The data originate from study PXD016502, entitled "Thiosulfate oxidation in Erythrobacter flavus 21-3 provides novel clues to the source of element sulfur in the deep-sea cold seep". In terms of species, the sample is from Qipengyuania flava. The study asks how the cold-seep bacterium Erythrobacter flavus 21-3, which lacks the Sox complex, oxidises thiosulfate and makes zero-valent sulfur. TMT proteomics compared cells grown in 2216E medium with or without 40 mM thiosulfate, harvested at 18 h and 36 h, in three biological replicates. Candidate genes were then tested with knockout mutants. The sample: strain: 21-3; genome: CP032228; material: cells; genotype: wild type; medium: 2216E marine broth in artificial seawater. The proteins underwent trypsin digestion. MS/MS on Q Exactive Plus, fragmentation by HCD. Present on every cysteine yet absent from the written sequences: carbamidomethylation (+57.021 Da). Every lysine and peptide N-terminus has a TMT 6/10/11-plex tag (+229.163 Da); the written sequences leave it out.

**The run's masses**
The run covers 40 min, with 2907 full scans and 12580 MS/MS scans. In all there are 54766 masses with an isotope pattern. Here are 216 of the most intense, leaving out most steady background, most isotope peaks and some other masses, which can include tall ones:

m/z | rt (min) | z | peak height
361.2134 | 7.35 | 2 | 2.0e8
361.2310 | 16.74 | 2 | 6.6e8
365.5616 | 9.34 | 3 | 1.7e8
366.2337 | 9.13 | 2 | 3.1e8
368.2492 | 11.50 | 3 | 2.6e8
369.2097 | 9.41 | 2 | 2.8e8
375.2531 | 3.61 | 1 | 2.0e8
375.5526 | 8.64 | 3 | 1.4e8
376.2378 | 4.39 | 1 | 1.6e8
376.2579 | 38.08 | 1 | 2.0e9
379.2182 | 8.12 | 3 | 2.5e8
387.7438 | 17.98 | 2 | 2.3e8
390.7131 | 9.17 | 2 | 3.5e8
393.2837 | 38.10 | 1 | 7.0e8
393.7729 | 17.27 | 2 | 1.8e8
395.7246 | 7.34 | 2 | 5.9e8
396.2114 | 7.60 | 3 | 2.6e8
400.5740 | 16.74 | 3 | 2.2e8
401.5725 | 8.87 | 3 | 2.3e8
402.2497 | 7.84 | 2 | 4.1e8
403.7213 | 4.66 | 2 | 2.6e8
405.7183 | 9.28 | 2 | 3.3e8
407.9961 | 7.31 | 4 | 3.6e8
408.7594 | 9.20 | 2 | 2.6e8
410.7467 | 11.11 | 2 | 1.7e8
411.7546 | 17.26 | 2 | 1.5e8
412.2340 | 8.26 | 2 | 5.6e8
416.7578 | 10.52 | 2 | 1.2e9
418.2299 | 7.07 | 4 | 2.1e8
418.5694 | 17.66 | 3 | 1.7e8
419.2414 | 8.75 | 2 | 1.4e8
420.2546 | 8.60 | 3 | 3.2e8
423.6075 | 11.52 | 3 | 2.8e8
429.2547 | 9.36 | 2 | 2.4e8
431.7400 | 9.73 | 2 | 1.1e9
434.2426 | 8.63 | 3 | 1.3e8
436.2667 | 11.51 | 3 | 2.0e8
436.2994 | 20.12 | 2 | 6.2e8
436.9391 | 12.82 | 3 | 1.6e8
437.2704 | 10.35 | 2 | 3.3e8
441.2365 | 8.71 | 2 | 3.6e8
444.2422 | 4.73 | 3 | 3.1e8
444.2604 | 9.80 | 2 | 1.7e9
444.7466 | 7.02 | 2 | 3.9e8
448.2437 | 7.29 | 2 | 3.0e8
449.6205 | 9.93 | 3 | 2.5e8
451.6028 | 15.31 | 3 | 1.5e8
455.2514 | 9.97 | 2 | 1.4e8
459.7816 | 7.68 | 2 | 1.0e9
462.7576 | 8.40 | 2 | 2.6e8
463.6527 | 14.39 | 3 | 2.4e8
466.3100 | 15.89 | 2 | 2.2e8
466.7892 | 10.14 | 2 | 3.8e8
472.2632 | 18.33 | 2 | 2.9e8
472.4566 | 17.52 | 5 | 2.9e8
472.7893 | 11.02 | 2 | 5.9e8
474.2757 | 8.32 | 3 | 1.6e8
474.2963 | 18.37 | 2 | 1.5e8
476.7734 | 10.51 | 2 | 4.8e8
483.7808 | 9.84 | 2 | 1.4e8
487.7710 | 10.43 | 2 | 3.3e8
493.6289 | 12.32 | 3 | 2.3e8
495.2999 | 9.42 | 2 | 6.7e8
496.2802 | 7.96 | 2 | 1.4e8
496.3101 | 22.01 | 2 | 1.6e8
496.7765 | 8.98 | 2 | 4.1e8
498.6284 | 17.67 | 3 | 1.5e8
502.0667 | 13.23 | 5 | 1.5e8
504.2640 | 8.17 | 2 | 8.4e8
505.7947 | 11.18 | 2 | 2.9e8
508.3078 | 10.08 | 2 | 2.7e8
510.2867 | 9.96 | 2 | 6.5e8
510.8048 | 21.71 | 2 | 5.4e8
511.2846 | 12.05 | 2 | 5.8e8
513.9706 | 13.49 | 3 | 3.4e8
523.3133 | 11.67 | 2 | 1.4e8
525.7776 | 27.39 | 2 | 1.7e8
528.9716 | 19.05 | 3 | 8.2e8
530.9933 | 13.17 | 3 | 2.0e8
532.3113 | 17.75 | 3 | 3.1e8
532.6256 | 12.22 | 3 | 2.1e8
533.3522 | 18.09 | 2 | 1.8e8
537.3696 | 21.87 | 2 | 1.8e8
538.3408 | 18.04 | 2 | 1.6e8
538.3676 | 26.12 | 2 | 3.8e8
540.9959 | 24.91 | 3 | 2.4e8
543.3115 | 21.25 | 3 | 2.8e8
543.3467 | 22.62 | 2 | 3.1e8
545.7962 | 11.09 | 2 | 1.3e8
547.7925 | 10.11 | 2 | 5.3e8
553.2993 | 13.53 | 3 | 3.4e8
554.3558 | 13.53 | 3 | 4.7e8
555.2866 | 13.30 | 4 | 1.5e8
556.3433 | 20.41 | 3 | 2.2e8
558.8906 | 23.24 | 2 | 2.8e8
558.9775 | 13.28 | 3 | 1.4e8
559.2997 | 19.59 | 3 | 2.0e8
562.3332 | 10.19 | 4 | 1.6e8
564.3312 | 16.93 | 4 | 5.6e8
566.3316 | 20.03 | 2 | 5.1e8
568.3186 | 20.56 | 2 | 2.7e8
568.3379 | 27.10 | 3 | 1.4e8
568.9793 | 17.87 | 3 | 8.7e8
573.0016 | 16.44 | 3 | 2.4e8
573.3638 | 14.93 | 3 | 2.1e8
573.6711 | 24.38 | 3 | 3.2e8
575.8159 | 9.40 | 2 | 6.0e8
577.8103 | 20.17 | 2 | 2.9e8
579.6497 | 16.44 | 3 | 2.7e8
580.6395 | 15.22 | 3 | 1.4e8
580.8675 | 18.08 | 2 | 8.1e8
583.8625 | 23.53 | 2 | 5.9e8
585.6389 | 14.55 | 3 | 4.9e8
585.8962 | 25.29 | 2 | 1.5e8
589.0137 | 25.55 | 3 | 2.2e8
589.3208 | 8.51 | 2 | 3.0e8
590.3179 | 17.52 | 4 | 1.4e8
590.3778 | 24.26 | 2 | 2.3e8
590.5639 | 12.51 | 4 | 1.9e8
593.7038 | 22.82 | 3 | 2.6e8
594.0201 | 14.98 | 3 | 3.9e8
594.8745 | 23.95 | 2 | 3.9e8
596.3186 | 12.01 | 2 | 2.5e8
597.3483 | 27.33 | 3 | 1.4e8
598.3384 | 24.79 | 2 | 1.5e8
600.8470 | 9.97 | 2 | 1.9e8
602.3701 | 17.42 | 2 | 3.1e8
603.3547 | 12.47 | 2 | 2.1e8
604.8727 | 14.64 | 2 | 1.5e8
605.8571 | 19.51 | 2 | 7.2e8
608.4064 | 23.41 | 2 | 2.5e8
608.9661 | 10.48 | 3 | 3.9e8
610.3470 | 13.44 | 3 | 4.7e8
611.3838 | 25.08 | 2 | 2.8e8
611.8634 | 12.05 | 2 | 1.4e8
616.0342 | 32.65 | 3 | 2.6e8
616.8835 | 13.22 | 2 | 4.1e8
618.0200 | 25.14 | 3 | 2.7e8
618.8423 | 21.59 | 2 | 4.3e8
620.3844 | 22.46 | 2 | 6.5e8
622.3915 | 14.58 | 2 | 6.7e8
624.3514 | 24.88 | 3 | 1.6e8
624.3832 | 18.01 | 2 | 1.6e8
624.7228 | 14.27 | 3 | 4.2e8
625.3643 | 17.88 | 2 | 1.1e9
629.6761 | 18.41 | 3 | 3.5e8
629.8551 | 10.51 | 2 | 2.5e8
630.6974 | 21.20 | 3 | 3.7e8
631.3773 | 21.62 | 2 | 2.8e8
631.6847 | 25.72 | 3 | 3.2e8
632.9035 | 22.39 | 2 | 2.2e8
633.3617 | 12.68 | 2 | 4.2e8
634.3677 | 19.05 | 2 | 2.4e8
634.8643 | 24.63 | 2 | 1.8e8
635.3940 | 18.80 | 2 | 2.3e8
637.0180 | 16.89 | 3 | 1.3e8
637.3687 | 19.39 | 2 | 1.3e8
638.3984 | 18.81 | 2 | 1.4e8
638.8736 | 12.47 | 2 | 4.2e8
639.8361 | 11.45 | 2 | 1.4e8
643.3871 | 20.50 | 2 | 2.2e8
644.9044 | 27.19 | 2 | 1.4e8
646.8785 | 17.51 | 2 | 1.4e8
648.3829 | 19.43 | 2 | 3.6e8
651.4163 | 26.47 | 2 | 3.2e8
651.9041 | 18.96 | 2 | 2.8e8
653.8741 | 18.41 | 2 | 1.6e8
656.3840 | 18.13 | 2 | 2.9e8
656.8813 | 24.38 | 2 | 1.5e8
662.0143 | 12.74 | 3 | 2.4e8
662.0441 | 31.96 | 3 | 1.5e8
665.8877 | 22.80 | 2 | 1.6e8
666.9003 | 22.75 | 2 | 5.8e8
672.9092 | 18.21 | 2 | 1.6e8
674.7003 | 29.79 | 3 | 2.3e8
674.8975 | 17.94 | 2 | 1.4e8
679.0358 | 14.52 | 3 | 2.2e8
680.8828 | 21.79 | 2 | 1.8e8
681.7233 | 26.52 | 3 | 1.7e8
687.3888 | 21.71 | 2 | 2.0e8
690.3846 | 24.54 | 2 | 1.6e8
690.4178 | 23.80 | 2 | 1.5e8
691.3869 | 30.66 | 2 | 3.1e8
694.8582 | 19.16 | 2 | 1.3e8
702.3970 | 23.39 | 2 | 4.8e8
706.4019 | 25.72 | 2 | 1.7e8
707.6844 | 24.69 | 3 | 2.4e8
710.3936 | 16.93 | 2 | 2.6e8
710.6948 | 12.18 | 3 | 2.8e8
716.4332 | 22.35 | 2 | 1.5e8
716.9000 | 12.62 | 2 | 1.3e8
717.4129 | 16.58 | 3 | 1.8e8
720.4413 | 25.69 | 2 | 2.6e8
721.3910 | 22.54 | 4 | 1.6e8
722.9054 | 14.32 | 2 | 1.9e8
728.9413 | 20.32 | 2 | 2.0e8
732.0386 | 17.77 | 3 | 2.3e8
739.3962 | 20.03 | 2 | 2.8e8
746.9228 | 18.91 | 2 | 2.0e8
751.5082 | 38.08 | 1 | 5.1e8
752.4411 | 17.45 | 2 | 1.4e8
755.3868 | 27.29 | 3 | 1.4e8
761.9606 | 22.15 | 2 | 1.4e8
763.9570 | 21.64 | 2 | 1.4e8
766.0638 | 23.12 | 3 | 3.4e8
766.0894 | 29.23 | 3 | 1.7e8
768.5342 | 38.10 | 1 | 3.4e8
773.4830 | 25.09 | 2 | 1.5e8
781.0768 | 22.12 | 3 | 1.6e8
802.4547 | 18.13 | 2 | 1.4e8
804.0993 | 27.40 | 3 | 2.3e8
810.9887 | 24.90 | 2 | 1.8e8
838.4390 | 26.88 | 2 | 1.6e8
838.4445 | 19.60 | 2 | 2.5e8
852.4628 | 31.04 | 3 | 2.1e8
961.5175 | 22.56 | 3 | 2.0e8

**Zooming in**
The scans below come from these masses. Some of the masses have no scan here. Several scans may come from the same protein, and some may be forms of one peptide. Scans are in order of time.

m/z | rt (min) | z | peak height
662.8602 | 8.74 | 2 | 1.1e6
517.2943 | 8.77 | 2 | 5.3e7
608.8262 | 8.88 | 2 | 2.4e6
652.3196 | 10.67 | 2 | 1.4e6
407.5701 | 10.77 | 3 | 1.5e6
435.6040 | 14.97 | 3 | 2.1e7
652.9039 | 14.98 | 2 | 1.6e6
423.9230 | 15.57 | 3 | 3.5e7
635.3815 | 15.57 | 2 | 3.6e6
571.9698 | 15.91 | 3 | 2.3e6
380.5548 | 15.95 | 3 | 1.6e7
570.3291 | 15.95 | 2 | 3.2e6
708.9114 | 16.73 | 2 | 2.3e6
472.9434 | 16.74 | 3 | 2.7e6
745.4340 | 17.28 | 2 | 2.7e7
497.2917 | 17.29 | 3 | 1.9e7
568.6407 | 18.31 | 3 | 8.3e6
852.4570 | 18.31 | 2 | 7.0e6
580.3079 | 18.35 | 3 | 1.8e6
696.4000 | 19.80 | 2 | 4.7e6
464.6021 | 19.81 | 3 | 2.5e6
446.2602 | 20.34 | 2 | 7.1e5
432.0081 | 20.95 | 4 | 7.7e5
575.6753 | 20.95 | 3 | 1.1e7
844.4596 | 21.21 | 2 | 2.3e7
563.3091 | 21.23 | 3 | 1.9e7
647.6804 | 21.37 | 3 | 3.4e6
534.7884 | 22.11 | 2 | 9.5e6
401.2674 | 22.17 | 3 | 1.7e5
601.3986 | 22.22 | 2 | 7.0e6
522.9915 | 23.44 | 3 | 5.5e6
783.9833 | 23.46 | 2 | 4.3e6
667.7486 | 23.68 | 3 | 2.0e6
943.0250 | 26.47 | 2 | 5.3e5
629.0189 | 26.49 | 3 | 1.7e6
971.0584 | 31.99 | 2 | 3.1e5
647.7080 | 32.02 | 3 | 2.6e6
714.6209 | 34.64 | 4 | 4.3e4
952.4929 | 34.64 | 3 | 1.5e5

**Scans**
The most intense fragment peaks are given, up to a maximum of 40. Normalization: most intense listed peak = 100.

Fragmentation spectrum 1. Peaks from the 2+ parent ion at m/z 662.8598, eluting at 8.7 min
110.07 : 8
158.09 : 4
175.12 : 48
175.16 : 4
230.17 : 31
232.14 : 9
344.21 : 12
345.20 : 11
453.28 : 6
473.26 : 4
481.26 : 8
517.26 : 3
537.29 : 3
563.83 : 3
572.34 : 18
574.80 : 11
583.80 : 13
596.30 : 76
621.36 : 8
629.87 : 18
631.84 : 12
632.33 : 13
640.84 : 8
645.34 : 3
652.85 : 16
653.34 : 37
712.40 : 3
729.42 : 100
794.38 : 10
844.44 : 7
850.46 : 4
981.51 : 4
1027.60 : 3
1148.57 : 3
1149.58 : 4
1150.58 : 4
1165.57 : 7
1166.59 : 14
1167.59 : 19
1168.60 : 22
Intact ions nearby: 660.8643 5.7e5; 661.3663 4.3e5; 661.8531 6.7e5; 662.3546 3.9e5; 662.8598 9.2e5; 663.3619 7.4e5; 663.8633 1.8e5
Match: NHDPISGTVR
Chance of being right: 0.90
Not ruled out: nothing close
From: serine-type D-Ala-D-Ala carboxypeptidase (dac, A0A3T1CIT3, Qipengyuania flava)
Marked peaks:
110.07,immonium H
158.09,y1-NH3
175.12,y1
230.17,tag ion
344.21,b1
453.28,a2
517.26,b8-H2O++
596.30,b3
712.40,y7-NH3
729.42,y7
844.44,y8
981.51,y9

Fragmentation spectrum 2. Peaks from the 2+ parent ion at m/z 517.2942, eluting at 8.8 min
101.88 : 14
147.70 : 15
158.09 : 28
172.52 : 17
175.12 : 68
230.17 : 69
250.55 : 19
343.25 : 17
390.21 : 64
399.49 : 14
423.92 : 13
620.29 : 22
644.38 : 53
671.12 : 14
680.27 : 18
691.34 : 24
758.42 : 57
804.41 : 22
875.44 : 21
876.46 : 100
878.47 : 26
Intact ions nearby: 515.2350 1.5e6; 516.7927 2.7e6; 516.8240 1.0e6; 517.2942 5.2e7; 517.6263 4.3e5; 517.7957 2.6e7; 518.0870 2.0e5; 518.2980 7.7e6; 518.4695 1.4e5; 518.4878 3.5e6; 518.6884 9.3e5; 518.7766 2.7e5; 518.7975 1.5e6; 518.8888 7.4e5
Match: LATEGGTR
Chance of being right: 0.85
Not ruled out: nothing close
From: DNA polymerase I (polA, A0A3T1CE83, Qipengyuania flava)
Marked peaks:
158.09,y1-NH3
175.12,y1
230.17,tag ion
343.25,b1
390.21,y4
620.29,y6
644.38,b4
691.34,y7
758.42,b6

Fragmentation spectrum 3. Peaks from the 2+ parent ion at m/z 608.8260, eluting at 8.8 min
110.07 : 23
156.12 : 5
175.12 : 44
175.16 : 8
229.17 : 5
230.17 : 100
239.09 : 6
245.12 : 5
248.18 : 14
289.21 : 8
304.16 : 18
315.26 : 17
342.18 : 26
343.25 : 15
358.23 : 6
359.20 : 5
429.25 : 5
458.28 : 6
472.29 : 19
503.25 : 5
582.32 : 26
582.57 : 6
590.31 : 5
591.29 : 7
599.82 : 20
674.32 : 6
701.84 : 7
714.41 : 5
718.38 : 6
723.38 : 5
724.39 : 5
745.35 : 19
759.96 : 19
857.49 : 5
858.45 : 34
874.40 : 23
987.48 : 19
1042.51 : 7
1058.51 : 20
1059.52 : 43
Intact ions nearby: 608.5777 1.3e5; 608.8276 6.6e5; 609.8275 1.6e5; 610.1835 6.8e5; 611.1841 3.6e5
Match: LEAGNGSPSR
Chance of being right: 0.99
Not ruled out: nothing close
From: DNA polymerase I (polA, A0A3T1CE83, Qipengyuania flava)
Marked peaks:
175.12,y1
230.17,tag ion
245.12,y2-NH3
315.26,a1
342.18,y3-NH3
343.25,b1
359.20,y3
472.29,b2
503.25,y5
599.82,precursor-H2O++
674.32,y7
745.35,y8
858.45,b7
874.40,y9

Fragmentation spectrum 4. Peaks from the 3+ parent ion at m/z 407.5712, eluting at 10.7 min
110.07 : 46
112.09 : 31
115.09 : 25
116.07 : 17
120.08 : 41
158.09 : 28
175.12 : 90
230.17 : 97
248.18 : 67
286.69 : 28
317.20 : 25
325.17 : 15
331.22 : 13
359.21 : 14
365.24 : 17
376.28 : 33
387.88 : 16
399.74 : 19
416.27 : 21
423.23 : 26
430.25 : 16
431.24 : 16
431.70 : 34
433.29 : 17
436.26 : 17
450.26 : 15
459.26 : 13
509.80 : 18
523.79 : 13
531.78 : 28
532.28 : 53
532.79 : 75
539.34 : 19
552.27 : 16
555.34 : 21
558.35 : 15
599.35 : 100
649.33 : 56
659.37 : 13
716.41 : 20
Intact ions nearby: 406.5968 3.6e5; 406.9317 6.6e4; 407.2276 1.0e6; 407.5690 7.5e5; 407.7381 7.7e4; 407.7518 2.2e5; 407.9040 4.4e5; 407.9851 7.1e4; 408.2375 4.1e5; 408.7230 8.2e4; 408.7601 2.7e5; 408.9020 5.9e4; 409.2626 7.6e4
Match: SVRPETFR
Chance of being right: 0.99
Not ruled out: nothing close
From: serine-type D-Ala-D-Ala carboxypeptidase (dac, A0A3T1CIT3, Qipengyuania flava)
Marked peaks:
112.09,immonium R-NH3
120.08,immonium F
158.09,y1-NH3
175.12,y1
230.17,tag ion
286.69,b3++
317.20,b1
325.17,y5++
399.74,b5++
416.27,b2
423.23,y3
450.26,b6++
552.27,y4
555.34,b3-NH3
649.33,y5

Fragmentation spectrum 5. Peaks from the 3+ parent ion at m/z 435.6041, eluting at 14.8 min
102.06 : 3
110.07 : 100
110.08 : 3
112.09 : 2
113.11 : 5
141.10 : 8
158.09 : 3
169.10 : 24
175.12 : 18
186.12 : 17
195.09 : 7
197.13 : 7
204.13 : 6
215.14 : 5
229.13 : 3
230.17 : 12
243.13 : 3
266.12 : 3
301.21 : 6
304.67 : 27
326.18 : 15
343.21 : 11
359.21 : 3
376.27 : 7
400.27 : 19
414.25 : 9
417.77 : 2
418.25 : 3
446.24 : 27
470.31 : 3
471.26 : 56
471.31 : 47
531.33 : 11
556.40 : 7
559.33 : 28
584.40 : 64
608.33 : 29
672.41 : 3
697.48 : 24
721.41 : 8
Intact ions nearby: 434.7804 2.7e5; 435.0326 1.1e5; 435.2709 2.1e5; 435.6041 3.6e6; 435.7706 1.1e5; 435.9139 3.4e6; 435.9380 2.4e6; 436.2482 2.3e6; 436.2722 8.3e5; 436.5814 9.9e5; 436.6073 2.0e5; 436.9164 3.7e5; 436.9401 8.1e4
Match: AVALLHGAPAR
Chance of being right: 0.99
Not ruled out: nothing close
From: Diaminopimelate epimerase (dapF, A0A3T1CHU3, Qipengyuania flava)
Marked peaks:
110.07,immonium H
112.09,immonium R-NH3
141.10,int(AP-CO)
158.09,y1-NH3
169.10,int(AP)
175.12,y1
195.09,int(HG)
229.13,y2-NH3
230.17,tag ion
266.12,int(HGA)
301.21,b1
304.67,y6++
326.18,y3-NH3
343.21,y3
400.27,b2
414.25,y4
417.77,b6++
471.26,y5
471.31,b3
556.40,a4
584.40,b4
608.33,y6
697.48,b5
721.41,y7

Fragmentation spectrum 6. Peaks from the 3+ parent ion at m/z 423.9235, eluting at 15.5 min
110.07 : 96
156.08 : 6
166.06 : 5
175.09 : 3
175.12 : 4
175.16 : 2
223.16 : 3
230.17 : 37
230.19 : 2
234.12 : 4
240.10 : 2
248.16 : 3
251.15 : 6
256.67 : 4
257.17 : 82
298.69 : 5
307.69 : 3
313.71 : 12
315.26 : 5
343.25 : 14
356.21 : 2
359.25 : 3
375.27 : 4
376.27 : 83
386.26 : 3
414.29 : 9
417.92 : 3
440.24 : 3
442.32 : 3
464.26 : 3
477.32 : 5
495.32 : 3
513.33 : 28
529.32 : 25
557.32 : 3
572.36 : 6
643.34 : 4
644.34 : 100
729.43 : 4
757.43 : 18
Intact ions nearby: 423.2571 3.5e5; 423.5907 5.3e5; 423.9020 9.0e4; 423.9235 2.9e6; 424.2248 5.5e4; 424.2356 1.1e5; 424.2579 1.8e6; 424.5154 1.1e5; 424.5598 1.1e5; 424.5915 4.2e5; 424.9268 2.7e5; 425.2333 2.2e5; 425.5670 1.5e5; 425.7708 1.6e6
Match: LADDLHK
Chance of being right: 0.99
Not ruled out: nothing close
From: DNA polymerase I (polA, A0A3T1CE83, Qipengyuania flava)
Marked peaks:
110.07,immonium H
223.16,int(LH-CO)
230.17,tag ion
251.15,int(LH)
257.17,y2++
313.71,y3++
315.26,a1
343.25,b1
359.25,y1-NH3
376.27,y1
414.29,b2
417.92,precursor-H2O+++
464.26,y6++
495.32,y2-H2O
513.33,y2
529.32,b3
644.34,b4
729.43,a5
757.43,b5

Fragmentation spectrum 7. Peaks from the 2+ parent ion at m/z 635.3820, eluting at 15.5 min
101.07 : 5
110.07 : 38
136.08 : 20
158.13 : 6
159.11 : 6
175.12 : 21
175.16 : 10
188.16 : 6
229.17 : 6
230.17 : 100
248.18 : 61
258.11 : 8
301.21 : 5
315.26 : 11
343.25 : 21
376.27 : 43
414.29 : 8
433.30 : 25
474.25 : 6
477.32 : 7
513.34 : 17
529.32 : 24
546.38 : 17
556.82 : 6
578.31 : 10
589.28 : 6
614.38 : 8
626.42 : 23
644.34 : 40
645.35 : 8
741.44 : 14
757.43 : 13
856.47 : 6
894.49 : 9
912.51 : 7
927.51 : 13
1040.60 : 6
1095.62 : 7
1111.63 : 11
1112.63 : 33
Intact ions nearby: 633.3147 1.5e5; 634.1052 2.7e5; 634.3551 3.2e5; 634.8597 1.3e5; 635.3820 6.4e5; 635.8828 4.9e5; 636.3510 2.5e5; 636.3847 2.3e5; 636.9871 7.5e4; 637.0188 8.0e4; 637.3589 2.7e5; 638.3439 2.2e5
Same neutral mass as scan 6, at another charge and at about the same time. Recurring here: scan 6's b1, b2, b3, b4, b5, y1 and y2.
Match: LADDLHK
Chance of being right: 0.99
Not ruled out: nothing close
From: DNA polymerase I (polA, A0A3T1CE83, Qipengyuania flava)
Marked peaks:
110.07,immonium H
230.17,tag ion
315.26,a1
343.25,b1
376.27,y1
414.29,b2
513.34,y2
529.32,b3
626.42,y3
644.34,b4
741.44,y4
757.43,b5
856.47,y5
894.49,b6
927.51,y6

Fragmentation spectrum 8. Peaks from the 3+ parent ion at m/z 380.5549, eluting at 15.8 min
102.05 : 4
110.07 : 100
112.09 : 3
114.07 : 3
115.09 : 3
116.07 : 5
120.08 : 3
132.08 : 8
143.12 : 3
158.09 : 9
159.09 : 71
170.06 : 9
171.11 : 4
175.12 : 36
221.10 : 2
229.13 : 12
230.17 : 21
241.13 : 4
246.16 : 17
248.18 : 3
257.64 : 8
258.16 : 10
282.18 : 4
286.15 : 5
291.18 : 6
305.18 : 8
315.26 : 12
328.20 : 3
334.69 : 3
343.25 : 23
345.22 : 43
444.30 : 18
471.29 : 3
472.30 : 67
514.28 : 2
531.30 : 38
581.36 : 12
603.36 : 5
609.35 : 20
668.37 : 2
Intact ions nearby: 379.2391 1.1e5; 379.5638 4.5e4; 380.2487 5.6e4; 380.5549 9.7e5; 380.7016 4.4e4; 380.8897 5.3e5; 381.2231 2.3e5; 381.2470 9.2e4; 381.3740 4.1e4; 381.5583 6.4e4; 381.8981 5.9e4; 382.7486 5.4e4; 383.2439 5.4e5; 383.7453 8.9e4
Match: LEHWVAR
Chance of being right: 0.99
Not ruled out: nothing close
From: DNA polymerase I (polA, A0A3T1CE83, Qipengyuania flava)
Marked peaks:
102.05,immonium E
110.07,immonium H
112.09,immonium R-NH3
143.12,int(VA-CO)
158.09,y1-NH3
159.09,immonium W
171.11,int(VA)
175.12,y1
229.13,y2-NH3
230.17,tag ion
246.16,y2
257.64,y4-NH3++
258.16,int(WV-CO)
286.15,int(WV)
305.18,b3++
315.26,a1
328.20,y3-NH3
334.69,y5++
343.25,b1
345.22,y3
444.30,a2
472.30,b2
514.28,y4-NH3
531.30,y4
581.36,a3
609.35,b3
668.37,y5

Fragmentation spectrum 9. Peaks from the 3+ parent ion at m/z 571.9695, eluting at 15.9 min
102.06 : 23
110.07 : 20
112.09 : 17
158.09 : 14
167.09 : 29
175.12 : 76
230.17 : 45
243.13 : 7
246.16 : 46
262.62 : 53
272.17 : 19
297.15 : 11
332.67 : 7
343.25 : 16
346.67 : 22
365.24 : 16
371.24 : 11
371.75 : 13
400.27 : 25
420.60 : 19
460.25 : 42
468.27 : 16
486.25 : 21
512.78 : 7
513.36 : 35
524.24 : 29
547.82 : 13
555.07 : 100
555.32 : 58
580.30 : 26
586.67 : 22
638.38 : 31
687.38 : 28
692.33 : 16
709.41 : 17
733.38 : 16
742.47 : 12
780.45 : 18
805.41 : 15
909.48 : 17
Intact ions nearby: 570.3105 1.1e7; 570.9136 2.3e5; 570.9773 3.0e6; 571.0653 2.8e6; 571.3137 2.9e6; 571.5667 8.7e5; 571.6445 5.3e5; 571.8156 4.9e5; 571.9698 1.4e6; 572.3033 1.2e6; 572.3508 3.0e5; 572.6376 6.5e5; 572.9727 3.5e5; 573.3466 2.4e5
Match: M[Oxidation]M[Oxidation]PALEAAGLGHVR
Chance of being right: 0.99
Not ruled out: nothing close
From: DNA polymerase I (polA, A0A3T1CE83, Qipengyuania flava)
Marked peaks:
102.06,immonium E
110.07,immonium H
112.09,immonium R-NH3
158.09,y1-NH3
175.12,y1
230.17,tag ion
468.27,y4
524.24,b2
638.38,y6
692.33,b4
709.41,y7
780.45,y8
805.41,b5
909.48,y9

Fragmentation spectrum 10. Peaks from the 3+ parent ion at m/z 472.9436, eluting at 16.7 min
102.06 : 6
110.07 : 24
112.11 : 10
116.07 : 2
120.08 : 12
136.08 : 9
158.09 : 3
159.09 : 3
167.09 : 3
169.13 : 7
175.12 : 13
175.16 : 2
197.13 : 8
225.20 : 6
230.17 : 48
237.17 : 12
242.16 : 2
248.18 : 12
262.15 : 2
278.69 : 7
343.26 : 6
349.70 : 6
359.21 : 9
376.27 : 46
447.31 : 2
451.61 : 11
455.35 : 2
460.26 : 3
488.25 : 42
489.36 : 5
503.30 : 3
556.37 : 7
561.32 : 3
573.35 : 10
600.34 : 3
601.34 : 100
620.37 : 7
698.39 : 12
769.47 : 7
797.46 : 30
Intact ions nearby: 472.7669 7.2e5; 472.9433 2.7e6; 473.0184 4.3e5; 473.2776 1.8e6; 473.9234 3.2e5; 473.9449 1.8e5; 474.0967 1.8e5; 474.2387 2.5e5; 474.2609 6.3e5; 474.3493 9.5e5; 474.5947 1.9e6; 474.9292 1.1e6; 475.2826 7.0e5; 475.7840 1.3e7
Match: EELPVM[Oxidation]PK
Chance of being right: 0.99
Not ruled out: nothing close
From: Glutamate--cysteine ligase (D0Y83_08155, A0A5P6NB49, Qipengyuania flava)
Marked peaks:
102.06,immonium E
169.13,int(PV-CO)
197.13,int(PV)
230.17,tag ion
237.17,y2++
359.21,b1
376.27,y1
451.61,precursor-CH4SO+++
460.26,a2
488.25,b2
573.35,a3
601.34,b3
698.39,b4
797.46,b5

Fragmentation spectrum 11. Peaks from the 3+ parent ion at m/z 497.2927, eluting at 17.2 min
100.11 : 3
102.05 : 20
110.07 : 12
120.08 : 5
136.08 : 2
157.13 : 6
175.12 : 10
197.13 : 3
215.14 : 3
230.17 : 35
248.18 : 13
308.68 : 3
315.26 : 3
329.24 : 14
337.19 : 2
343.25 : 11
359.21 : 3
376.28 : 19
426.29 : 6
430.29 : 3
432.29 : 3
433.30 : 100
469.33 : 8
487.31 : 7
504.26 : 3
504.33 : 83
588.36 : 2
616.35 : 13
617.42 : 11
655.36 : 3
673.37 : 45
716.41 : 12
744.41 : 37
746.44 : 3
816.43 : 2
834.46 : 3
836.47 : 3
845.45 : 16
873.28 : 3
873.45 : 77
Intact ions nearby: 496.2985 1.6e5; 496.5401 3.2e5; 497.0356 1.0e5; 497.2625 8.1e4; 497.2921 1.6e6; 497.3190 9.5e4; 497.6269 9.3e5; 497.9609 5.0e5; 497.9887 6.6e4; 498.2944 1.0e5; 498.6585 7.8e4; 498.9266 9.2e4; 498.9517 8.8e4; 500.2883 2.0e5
Match: LSGEGAEIAGK
Chance of being right: 0.99
Not ruled out: nothing close
From: DNA polymerase I (polA, A0A3T1CE83, Qipengyuania flava)
Marked peaks:
102.05,immonium E
230.17,tag ion
315.26,a1
343.25,b1
376.28,y1
430.29,b2
433.30,y2
487.31,b3
504.33,y3
588.36,a4
616.35,b4
617.42,y4
655.36,b5-H2O
673.37,b5
744.41,b6
845.45,a7
873.45,b7

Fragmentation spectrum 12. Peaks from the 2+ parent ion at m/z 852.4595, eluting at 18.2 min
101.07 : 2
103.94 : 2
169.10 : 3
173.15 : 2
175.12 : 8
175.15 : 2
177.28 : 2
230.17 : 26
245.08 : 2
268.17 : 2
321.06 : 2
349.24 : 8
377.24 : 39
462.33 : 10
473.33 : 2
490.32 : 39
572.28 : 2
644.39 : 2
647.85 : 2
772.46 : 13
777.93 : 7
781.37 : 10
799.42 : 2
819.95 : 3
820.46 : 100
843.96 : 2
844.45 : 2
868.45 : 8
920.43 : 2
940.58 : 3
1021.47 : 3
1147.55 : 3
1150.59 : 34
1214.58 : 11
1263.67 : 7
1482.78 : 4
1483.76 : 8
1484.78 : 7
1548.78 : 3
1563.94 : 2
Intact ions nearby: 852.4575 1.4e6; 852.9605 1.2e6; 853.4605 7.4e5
Match: FLPGQPVM[Oxidation]QQGTR
Chance of being right: 0.90
Not ruled out: nothing close
From: Iron transporter (D0Y83_13355, A0A222ETU5, Qipengyuania flava)
Marked peaks:
101.07,immonium Q
175.12,y1
230.17,tag ion
268.17,int(LPG)
349.24,a1
377.24,b1
462.33,a2
490.32,b2
572.28,y5-NH3
644.39,b4
772.46,b5
820.46,precursor-CH4SO++
843.96,precursor-NH3++
1150.59,y11-CH4SO
1214.58,y11
1263.67,y12-CH4SO

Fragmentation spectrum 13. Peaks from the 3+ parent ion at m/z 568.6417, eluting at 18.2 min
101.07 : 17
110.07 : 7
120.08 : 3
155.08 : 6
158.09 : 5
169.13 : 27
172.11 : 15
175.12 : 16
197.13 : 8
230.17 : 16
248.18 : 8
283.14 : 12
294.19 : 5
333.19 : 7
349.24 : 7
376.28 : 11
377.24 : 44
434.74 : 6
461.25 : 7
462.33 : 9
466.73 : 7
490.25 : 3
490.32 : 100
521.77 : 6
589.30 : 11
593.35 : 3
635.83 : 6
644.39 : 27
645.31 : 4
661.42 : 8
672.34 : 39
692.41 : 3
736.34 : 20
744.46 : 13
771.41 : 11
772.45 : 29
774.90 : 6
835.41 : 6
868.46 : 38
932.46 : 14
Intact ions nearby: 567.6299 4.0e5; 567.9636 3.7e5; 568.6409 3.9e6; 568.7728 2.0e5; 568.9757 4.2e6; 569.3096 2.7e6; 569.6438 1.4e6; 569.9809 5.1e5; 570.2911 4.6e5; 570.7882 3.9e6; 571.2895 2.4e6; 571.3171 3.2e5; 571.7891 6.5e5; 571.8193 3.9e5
The same neutral mass as scan 12, at another charge and at about the same time. The peaks in common include scan 12's b1, b2, b4, b5 and y1.
Match: FLPGQPVM[Oxidation]QQGTR
Chance of being right: 0.99
Not ruled out: nothing close
From: Iron transporter (D0Y83_13355, A0A222ETU5, Qipengyuania flava)
Marked peaks:
101.07,immonium Q
120.08,immonium F
155.08,int(PG)
158.09,y1-NH3
169.13,int(PV-CO)
175.12,y1
197.13,int(PV)
230.17,tag ion
283.14,int(PGQ)
333.19,y3
349.24,a1
377.24,b1
434.74,y8-CH4SO++
461.25,y4
462.33,a2
466.73,y8++
490.32,b2
589.30,y5
644.39,b4
672.34,y6-CH4SO
736.34,y6
744.46,a5
771.41,y7-CH4SO
772.45,b5
835.41,y7
868.46,y8-CH4SO
932.46,y8

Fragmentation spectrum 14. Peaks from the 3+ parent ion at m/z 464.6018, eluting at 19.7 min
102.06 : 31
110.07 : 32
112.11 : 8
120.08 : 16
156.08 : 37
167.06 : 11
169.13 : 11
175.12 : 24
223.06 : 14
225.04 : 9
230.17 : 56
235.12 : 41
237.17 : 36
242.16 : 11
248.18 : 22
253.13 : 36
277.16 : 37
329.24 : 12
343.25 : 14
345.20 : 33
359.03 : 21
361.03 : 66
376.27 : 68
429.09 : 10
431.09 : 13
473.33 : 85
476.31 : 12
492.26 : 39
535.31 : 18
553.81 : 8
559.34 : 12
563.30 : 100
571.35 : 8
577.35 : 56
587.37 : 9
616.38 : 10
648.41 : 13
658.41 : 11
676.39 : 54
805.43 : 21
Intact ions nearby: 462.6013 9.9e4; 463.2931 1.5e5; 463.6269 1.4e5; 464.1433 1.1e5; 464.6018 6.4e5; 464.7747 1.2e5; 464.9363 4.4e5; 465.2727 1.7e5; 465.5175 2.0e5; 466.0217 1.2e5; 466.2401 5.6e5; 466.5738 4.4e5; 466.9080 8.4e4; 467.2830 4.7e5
Match: DFALENPK
Chance of being right: 0.99
Not ruled out: nothing close
From: Right handed beta helix domain-containing protein (EKJ_11830, A0A3T1CH77, Qipengyuania flava)
Marked peaks:
102.06,immonium E
120.08,immonium F
230.17,tag ion
237.17,y2++
345.20,b1
376.27,y1
473.33,y2
492.26,b2
535.31,a3
563.30,b3
587.37,y3
805.43,b5

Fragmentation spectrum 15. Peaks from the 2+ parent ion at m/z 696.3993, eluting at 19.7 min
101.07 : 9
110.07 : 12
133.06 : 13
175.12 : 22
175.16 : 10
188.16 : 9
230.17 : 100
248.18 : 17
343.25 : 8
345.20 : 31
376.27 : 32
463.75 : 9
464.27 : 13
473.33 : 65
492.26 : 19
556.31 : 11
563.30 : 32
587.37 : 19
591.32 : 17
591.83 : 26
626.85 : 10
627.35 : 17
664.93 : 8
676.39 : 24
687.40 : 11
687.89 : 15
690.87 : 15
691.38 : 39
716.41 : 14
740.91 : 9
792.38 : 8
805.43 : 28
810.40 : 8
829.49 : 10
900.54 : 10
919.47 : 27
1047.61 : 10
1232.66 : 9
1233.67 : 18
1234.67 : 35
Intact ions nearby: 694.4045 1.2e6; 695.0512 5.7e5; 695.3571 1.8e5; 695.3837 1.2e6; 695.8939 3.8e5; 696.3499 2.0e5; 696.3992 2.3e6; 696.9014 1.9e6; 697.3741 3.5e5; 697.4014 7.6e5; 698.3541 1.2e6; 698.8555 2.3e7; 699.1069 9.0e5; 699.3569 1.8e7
The same neutral mass as scan 14, in a different charge state and at about the same time. Recurring here: that scan's b1, b2, b3, b5, y1, y2 and y3.
Match: DFALENPK
Chance of being right: 0.99
Not ruled out: nothing close
From: Right handed beta helix domain-containing protein (EKJ_11830, A0A3T1CH77, Qipengyuania flava)
Marked peaks:
230.17,tag ion
345.20,b1
376.27,y1
464.27,a2
473.33,y2
492.26,b2
563.30,b3
587.37,y3
676.39,b4
687.40,precursor-H2O++
687.89,precursor-NH3++
716.41,y4
805.43,b5
829.49,y5
900.54,y6
919.47,b6
1047.61,y7

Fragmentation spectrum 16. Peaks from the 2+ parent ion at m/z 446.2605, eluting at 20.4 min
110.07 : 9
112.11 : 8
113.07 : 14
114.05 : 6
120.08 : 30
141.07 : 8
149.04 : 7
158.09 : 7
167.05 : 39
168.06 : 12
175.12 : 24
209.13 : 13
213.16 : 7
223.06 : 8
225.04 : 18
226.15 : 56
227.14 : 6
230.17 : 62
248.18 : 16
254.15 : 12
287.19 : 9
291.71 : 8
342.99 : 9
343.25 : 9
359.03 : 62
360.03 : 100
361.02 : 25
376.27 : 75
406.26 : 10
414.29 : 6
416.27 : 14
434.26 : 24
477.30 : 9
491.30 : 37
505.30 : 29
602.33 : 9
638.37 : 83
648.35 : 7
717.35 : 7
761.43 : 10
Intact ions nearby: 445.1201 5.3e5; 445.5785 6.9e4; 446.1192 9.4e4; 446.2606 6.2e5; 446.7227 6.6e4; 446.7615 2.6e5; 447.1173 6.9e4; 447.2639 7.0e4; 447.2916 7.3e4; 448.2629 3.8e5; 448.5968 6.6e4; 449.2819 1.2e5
Match: none found

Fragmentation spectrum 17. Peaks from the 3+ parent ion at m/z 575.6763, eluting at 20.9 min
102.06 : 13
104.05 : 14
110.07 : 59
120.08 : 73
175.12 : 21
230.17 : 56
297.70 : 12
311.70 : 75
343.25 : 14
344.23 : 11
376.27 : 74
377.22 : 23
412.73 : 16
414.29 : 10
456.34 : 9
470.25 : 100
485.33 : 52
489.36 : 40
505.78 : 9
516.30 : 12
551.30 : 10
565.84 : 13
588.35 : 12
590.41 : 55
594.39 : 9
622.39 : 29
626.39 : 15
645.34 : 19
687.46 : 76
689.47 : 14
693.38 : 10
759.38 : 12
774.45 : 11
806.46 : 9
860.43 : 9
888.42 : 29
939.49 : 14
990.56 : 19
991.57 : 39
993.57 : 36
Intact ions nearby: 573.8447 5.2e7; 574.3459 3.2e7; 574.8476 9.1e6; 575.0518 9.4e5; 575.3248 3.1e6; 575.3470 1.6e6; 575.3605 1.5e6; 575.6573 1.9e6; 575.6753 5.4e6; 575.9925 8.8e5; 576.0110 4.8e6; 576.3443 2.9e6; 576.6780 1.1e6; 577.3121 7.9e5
Match: LAAHMADVPTLK
Chance of being right: 0.99
Not ruled out: nothing close
From: DNA polymerase I (polA, A0A3T1CE83, Qipengyuania flava)
Marked peaks:
104.05,immonium M
110.07,immonium H
230.17,tag ion
311.70,b4++
343.25,b1
344.23,y4++
376.27,y1
377.22,b5++
412.73,b6++
414.29,b2
470.25,b7++
485.33,b3
489.36,y2
590.41,y3
594.39,a4
622.39,b4
687.46,y4
806.46,b6-H2O
939.49,b7

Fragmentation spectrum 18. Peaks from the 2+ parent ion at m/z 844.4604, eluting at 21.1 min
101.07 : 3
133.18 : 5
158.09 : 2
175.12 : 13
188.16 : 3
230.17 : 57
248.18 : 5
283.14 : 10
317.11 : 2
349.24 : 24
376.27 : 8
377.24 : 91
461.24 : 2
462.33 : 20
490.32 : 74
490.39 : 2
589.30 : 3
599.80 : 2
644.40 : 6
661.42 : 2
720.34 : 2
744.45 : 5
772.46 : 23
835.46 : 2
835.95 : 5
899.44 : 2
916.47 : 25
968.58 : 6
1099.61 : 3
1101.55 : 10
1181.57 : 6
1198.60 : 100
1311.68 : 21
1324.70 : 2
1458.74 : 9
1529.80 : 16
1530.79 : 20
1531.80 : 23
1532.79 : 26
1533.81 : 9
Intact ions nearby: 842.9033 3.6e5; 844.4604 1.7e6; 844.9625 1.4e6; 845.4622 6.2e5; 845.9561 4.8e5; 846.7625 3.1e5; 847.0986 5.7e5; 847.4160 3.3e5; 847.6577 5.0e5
Relative to scan 13, this peptide measures about 16.00 Da lighter. The peaks in common include scan 13's b1, b2, b4, b5, y1, y4 and y5. Moved by the same mass: that scan's y6 to 720.34, y8 to 916.47.
Match: FLPGQPVMQQGTR
Chance of being right: 0.99
Not ruled out: nothing close
From: Iron transporter (D0Y83_13355, A0A222ETU5, Qipengyuania flava)
Marked peaks:
101.07,immonium Q
158.09,y1-NH3
175.12,y1
230.17,tag ion
283.14,int(PGQ)
349.24,a1
377.24,b1
461.24,y4
462.33,a2
490.32,b2
589.30,y5
599.80,y11++
644.40,b4
720.34,y6
772.46,b5
835.46,precursor-H2O++
835.95,precursor-NH3++
899.44,y8-NH3
916.47,y8
968.58,b7
1099.61,b8
1101.55,y10
1181.57,y11-NH3
1198.60,y11
1311.68,y12

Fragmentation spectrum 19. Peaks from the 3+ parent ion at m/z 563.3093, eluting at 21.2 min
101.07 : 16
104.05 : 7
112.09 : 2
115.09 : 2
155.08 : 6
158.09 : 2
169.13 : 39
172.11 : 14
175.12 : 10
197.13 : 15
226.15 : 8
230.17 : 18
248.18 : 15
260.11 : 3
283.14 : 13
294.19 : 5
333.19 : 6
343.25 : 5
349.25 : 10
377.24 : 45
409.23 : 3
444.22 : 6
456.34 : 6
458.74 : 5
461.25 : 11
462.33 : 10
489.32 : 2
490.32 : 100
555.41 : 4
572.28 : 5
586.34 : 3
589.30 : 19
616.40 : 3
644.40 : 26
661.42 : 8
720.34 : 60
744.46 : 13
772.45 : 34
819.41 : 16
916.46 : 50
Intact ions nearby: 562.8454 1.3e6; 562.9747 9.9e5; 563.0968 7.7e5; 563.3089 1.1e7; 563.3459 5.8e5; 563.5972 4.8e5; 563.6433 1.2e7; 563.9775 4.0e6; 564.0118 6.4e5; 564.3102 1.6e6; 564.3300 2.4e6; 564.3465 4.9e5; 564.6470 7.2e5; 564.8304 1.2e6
The same neutral mass as scan 18, at another charge and at about the same time. Shared peaks include that scan's b2, b4, b5, y1, y4, y5, y6 and y8.
Match: FLPGQPVMQQGTR
Chance of being right: 0.99
Not ruled out: nothing close
From: Iron transporter (D0Y83_13355, A0A222ETU5, Qipengyuania flava)
Marked peaks:
101.07,immonium Q
104.05,immonium M
112.09,immonium R-NH3
155.08,int(PG)
158.09,y1-NH3
169.13,int(PV-CO)
175.12,y1
197.13,int(PV)
230.17,tag ion
260.11,int(MQ)
283.14,int(PGQ)
333.19,y3
349.25,a1
377.24,b1
444.22,y4-NH3
458.74,y8++
461.25,y4
462.33,a2
490.32,b2
572.28,y5-NH3
589.30,y5
616.40,a4
644.40,b4
720.34,y6
744.46,a5
772.45,b5
819.41,y7
916.46,y8

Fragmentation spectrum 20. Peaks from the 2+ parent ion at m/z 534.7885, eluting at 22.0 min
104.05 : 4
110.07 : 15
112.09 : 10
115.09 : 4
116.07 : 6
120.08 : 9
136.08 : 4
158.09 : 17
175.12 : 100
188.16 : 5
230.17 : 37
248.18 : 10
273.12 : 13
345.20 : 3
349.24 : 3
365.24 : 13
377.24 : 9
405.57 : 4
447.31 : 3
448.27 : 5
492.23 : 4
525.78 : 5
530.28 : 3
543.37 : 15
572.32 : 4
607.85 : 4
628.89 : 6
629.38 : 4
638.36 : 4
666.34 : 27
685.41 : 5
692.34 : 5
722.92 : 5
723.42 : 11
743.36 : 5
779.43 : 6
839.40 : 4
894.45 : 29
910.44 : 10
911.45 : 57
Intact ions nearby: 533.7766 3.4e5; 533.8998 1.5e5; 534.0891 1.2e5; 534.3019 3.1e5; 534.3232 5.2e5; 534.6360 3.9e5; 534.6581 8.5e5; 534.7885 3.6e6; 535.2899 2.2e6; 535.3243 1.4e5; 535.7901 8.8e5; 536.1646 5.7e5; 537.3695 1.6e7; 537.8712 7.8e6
Match: FASMLDR
Chance of being right: 0.60
Not ruled out: nothing close
From: Uncharacterized protein (EKJ_11510, A0A3T1CH40, Qipengyuania flava), if the peptide is right
Marked peaks:
104.05,immonium M
112.09,immonium R-NH3
120.08,immonium F
158.09,y1-NH3
175.12,y1
230.17,tag ion
273.12,y2-NH3
349.24,a1
377.24,b1
448.27,b2
525.78,precursor-H2O++
666.34,b4
692.34,y6
779.43,b5
894.45,b6

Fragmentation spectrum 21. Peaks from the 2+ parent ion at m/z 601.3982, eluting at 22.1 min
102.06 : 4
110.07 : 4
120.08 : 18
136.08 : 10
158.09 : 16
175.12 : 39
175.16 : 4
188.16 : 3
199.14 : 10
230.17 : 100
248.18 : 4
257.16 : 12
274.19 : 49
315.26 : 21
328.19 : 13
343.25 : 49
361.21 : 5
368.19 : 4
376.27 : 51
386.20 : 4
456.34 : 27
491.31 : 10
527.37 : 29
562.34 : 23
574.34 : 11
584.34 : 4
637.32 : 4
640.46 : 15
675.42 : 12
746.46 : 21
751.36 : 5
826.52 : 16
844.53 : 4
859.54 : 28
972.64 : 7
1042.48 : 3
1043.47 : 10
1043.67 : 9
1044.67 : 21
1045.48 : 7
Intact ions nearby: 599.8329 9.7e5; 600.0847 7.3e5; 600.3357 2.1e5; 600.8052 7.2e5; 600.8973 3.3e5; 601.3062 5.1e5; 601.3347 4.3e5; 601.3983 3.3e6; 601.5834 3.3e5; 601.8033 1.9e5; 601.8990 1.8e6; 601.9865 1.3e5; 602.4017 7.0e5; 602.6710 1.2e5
Match: IIAIADK
Chance of being right: 0.99
Not ruled out: nothing close
From: OsmC family protein (D0Y83_10645, A0A5P6NCC9, Qipengyuania flava)
Marked peaks:
230.17,tag ion
315.26,a1
343.25,b1
376.27,y1
456.34,b2
491.31,y2
527.37,b3
562.34,y3
640.46,b4
675.42,y4
746.46,y5
826.52,b6
859.54,y6

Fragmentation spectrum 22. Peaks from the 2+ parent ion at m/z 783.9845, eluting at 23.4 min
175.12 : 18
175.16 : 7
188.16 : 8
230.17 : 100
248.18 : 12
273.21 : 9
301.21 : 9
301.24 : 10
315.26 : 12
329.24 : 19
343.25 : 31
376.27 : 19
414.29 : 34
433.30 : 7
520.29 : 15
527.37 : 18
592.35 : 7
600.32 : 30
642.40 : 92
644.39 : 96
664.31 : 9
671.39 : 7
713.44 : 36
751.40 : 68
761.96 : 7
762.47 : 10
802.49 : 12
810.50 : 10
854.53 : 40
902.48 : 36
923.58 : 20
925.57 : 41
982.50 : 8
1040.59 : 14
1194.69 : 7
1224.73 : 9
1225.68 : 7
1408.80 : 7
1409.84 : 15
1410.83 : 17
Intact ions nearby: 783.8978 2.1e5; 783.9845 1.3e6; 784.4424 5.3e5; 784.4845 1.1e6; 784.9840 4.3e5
Match: LALDAPLPGGGK
Chance of being right: 0.99
Not ruled out: nothing close
From: Glutamate--cysteine ligase (D0Y83_08155, A0A5P6NB49, Qipengyuania flava)
Marked peaks:
230.17,tag ion
315.26,a1
343.25,b1
376.27,y1
414.29,b2
433.30,y2
527.37,b3
642.40,b4
644.39,y5
713.44,b5
810.50,b6
854.53,y7
923.58,b7
925.57,y8
1040.59,y9

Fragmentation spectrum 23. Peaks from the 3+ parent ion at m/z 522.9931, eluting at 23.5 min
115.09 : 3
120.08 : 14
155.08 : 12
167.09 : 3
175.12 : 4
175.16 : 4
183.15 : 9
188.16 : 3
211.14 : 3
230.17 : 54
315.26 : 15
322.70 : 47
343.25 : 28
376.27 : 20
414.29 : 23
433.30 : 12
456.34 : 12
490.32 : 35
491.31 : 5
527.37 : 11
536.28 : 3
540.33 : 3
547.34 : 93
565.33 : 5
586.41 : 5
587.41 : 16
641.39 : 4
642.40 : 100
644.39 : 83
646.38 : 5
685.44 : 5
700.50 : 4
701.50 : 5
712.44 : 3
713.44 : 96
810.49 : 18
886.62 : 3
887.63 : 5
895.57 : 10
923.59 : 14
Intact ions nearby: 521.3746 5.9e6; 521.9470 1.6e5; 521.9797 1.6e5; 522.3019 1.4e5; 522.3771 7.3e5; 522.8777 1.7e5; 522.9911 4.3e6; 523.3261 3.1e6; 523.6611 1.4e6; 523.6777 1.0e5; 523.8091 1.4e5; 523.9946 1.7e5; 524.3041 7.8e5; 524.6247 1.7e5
Same neutral mass as scan 22, in a different charge state and at about the same time. Recurring here: scan 22's b2, b3, b4, b5, b6, y1, y2 and y5.
Match: LALDAPLPGGGK
Chance of being right: 0.99
Not ruled out: nothing close
From: Glutamate--cysteine ligase (D0Y83_08155, A0A5P6NB49, Qipengyuania flava)
Marked peaks:
155.08,int(PG)
183.15,int(PL-CO)
211.14,int(PL)
230.17,tag ion
315.26,a1
322.70,y5++
343.25,b1
376.27,y1
414.29,b2
433.30,y2
490.32,y3
527.37,b3
547.34,y4
642.40,b4
644.39,y5
685.44,a5
713.44,b5
810.49,b6

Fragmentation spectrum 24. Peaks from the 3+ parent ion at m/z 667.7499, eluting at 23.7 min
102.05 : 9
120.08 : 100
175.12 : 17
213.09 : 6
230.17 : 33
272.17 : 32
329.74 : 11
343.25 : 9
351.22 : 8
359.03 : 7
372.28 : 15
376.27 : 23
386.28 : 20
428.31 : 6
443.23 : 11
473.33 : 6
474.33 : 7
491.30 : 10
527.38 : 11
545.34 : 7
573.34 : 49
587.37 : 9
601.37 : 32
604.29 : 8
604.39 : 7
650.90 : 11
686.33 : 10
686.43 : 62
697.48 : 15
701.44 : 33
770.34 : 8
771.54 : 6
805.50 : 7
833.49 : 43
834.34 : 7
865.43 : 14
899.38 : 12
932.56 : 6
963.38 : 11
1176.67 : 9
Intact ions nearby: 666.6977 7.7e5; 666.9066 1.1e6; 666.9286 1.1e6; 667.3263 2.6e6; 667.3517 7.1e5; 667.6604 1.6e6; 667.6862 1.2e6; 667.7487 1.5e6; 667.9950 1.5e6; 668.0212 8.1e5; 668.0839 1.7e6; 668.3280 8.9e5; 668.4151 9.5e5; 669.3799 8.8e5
Match: KAIPFGEVPLDK
Chance of being right: 0.99
Not ruled out: nothing close
From: DNA polymerase I (polA, A0A3T1CE83, Qipengyuania flava)
Marked peaks:
102.05,immonium E
120.08,immonium F
230.17,tag ion
329.74,b2++
351.22,y4++
376.27,y1
386.28,b3++
491.30,y2
601.37,b7++
604.39,y3
650.90,b8++
701.44,y4
771.54,b3

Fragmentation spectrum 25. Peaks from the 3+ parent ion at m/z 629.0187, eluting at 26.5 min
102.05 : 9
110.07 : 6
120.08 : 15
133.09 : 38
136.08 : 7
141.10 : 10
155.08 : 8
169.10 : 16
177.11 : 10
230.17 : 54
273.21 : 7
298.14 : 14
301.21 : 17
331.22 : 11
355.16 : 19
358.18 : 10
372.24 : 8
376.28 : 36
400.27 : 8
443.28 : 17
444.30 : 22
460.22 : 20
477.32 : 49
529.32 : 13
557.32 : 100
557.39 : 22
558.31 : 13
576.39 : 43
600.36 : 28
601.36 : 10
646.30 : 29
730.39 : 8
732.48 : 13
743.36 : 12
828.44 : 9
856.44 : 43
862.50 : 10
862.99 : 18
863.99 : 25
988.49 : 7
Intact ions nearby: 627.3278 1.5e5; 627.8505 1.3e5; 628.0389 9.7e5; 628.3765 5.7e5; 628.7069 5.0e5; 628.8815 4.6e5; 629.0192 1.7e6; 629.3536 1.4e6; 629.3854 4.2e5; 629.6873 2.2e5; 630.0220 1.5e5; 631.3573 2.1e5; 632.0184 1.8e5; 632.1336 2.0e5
Match: DDWPLPAEGVVTK
Chance of being right: 0.99
Not ruled out: nothing close
From: OsmC family protein (D0Y83_10645, A0A5P6NCC9, Qipengyuania flava)
Marked peaks:
102.05,immonium E
230.17,tag ion
298.14,int(PAE)
355.16,int(PAEG)
376.28,y1
460.22,b2
477.32,y2
576.39,y3
646.30,b3
732.48,y5
743.36,b4
828.44,a5
856.44,b5

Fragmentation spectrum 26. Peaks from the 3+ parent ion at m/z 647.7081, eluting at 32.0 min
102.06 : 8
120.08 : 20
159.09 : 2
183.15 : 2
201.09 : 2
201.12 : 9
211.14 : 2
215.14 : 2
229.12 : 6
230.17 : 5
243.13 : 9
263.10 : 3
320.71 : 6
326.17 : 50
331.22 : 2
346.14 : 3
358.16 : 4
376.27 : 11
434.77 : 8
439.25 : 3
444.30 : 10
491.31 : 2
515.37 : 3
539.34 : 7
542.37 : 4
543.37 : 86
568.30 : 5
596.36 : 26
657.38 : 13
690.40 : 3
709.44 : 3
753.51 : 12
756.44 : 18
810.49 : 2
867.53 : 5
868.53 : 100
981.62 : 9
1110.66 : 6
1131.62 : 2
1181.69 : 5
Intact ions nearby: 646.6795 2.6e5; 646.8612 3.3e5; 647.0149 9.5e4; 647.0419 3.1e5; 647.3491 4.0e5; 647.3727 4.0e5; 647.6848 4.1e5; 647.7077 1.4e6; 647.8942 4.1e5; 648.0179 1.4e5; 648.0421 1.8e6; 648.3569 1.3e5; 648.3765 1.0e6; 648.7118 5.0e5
Match: QLGEVLFDTLGYK
Chance of being right: 0.99
Not ruled out: nothing close
From: DNA polymerase I (polA, A0A3T1CE83, Qipengyuania flava)
Marked peaks:
102.06,immonium E
120.08,immonium F
230.17,tag ion
376.27,y1
539.34,y2
596.36,y3
657.38,b4
709.44,y4
756.44,b5
810.49,y5
1131.62,b8

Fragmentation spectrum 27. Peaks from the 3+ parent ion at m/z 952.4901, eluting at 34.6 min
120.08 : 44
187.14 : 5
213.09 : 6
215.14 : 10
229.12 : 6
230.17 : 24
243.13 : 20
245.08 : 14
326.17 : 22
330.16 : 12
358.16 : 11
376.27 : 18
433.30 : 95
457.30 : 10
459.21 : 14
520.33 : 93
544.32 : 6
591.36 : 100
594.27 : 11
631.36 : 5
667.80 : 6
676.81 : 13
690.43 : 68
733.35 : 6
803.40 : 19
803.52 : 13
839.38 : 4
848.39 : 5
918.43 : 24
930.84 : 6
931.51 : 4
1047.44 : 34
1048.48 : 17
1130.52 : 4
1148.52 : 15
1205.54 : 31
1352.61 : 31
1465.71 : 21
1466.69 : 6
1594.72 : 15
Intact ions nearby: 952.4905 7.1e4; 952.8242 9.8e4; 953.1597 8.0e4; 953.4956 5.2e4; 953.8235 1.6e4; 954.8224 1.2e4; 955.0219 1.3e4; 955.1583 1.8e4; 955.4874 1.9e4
Match: LNSSGDN[Deamidated]ETGFLETLDEIVASGK
Chance of being right: 0.99
Not ruled out: nothing close
From: Glutamate--cysteine ligase (D0Y83_08155, A0A5P6NB49, Qipengyuania flava)
Marked peaks:
120.08,immonium F
187.14,int(TL-CO)
215.14,int(TL)
229.12,int(LD)
230.17,tag ion
243.13,int(LE)
245.08,int(N[Deamidated]E)
330.16,int(TLD)
358.16,int(LDE)
376.27,y1
433.30,y2
457.30,b2
459.21,int(ETLD)
520.33,y3
544.32,b3
591.36,y4
631.36,b4
690.43,y5
803.52,y6
918.43,b7
1130.52,b9-H2O
1148.52,b9
1205.54,b10
1352.61,b11
1465.71,b12
1594.72,b13

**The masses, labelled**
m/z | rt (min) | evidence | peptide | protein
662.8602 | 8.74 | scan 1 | NHDPISGTVR | dac
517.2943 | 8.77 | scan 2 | LATEGGTR | polA
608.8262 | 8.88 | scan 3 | LEAGNGSPSR | polA
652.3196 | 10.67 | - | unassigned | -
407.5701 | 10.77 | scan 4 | SVRPETFR | dac
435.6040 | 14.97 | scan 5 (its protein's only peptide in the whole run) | AVALLHGAPAR | dapF (rests on one peptide)
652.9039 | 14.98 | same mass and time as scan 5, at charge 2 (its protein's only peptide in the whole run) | AVALLHGAPAR | dapF (rests on one peptide)
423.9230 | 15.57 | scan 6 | LADDLHK | polA
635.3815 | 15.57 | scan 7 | LADDLHK | polA
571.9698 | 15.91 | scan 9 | M[Oxidation]M[Oxidation]PALEAAGLGHVR | polA
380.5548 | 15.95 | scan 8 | LEHWVAR | polA
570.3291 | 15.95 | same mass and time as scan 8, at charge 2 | LEHWVAR | polA
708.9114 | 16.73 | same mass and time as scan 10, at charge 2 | EELPVM[Oxidation]PK | Glutamate--cysteine ligase (A0A5P6NB49)
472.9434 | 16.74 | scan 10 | EELPVM[Oxidation]PK | Glutamate--cysteine ligase (A0A5P6NB49)
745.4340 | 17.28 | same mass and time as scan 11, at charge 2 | LSGEGAEIAGK | polA
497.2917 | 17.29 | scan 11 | LSGEGAEIAGK | polA
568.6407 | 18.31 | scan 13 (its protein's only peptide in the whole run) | FLPGQPVM[Oxidation]QQGTR | Iron transporter (A0A222ETU5) (rests on one peptide)
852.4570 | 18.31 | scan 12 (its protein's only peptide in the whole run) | FLPGQPVM[Oxidation]QQGTR | Iron transporter (A0A222ETU5) (rests on one peptide)
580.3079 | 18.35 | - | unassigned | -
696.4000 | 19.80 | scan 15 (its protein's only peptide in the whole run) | DFALENPK | Right handed beta helix domain-containing protein (A0A3T1CH77) (rests on one peptide)
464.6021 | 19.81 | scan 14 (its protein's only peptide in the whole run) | DFALENPK | Right handed beta helix domain-containing protein (A0A3T1CH77) (rests on one peptide)
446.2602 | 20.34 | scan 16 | unassigned | -
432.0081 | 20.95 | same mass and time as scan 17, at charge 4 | LAAHMADVPTLK | polA
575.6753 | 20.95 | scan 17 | LAAHMADVPTLK | polA
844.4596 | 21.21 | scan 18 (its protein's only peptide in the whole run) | FLPGQPVMQQGTR | Iron transporter (A0A222ETU5) (rests on one peptide)
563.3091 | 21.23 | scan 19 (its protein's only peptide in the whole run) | FLPGQPVMQQGTR | Iron transporter (A0A222ETU5) (rests on one peptide)
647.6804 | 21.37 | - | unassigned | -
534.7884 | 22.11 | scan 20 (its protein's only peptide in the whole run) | FASMLDR (uncertain) | Uncharacterized protein (A0A3T1CH40), if the peptide is right (rests on one peptide)
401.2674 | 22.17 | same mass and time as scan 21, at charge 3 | IIAIADK | OsmC family protein (A0A5P6NCC9)
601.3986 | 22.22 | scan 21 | IIAIADK | OsmC family protein (A0A5P6NCC9)
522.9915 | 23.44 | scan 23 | LALDAPLPGGGK | Glutamate--cysteine ligase (A0A5P6NB49)
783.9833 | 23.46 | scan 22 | LALDAPLPGGGK | Glutamate--cysteine ligase (A0A5P6NB49)
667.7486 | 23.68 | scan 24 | KAIPFGEVPLDK | polA
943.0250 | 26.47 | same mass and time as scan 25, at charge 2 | DDWPLPAEGVVTK | OsmC family protein (A0A5P6NCC9)
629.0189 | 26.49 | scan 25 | DDWPLPAEGVVTK | OsmC family protein (A0A5P6NCC9)
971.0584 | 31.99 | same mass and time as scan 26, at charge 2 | QLGEVLFDTLGYK | polA
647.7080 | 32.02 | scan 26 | QLGEVLFDTLGYK | polA
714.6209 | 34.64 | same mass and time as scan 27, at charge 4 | LNSSGDN[Deamidated]ETGFLETLDEIVASGK | Glutamate--cysteine ligase (A0A5P6NB49)
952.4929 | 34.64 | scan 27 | LNSSGDN[Deamidated]ETGFLETLDEIVASGK | Glutamate--cysteine ligase (A0A5P6NB49)

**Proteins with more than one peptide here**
- Scans 1 and 4: 2 peptides of serine-type D-Ala-D-Ala carboxypeptidase (dac, A0A3T1CIT3, Qipengyuania flava). These scans cover residues 98-105 and 224-233 of its 395 residues.
- Scans 2, 3, 6, 7, 8, 9, 11, 17, 24 and 26: 9 peptides of DNA polymerase I (polA, A0A3T1CE83, Qipengyuania flava). These scans cover residues 53-59, 297-306, 351-357, 503-514, 537-544, 605-617, 637-647, 734-745 and 880-893 of its 950 residues.
- Scans 10, 22, 23 and 27: 3 peptides of Glutamate--cysteine ligase (D0Y83_08155, A0A5P6NB49, Qipengyuania flava). These scans cover residues 147-154, 375-386 and 408-430 of its 456 residues.
- Scans 21 and 25: 2 peptides of OsmC family protein (D0Y83_10645, A0A5P6NCC9, Qipengyuania flava). These scans cover residues 257-269 and 381-387 of its 406 residues.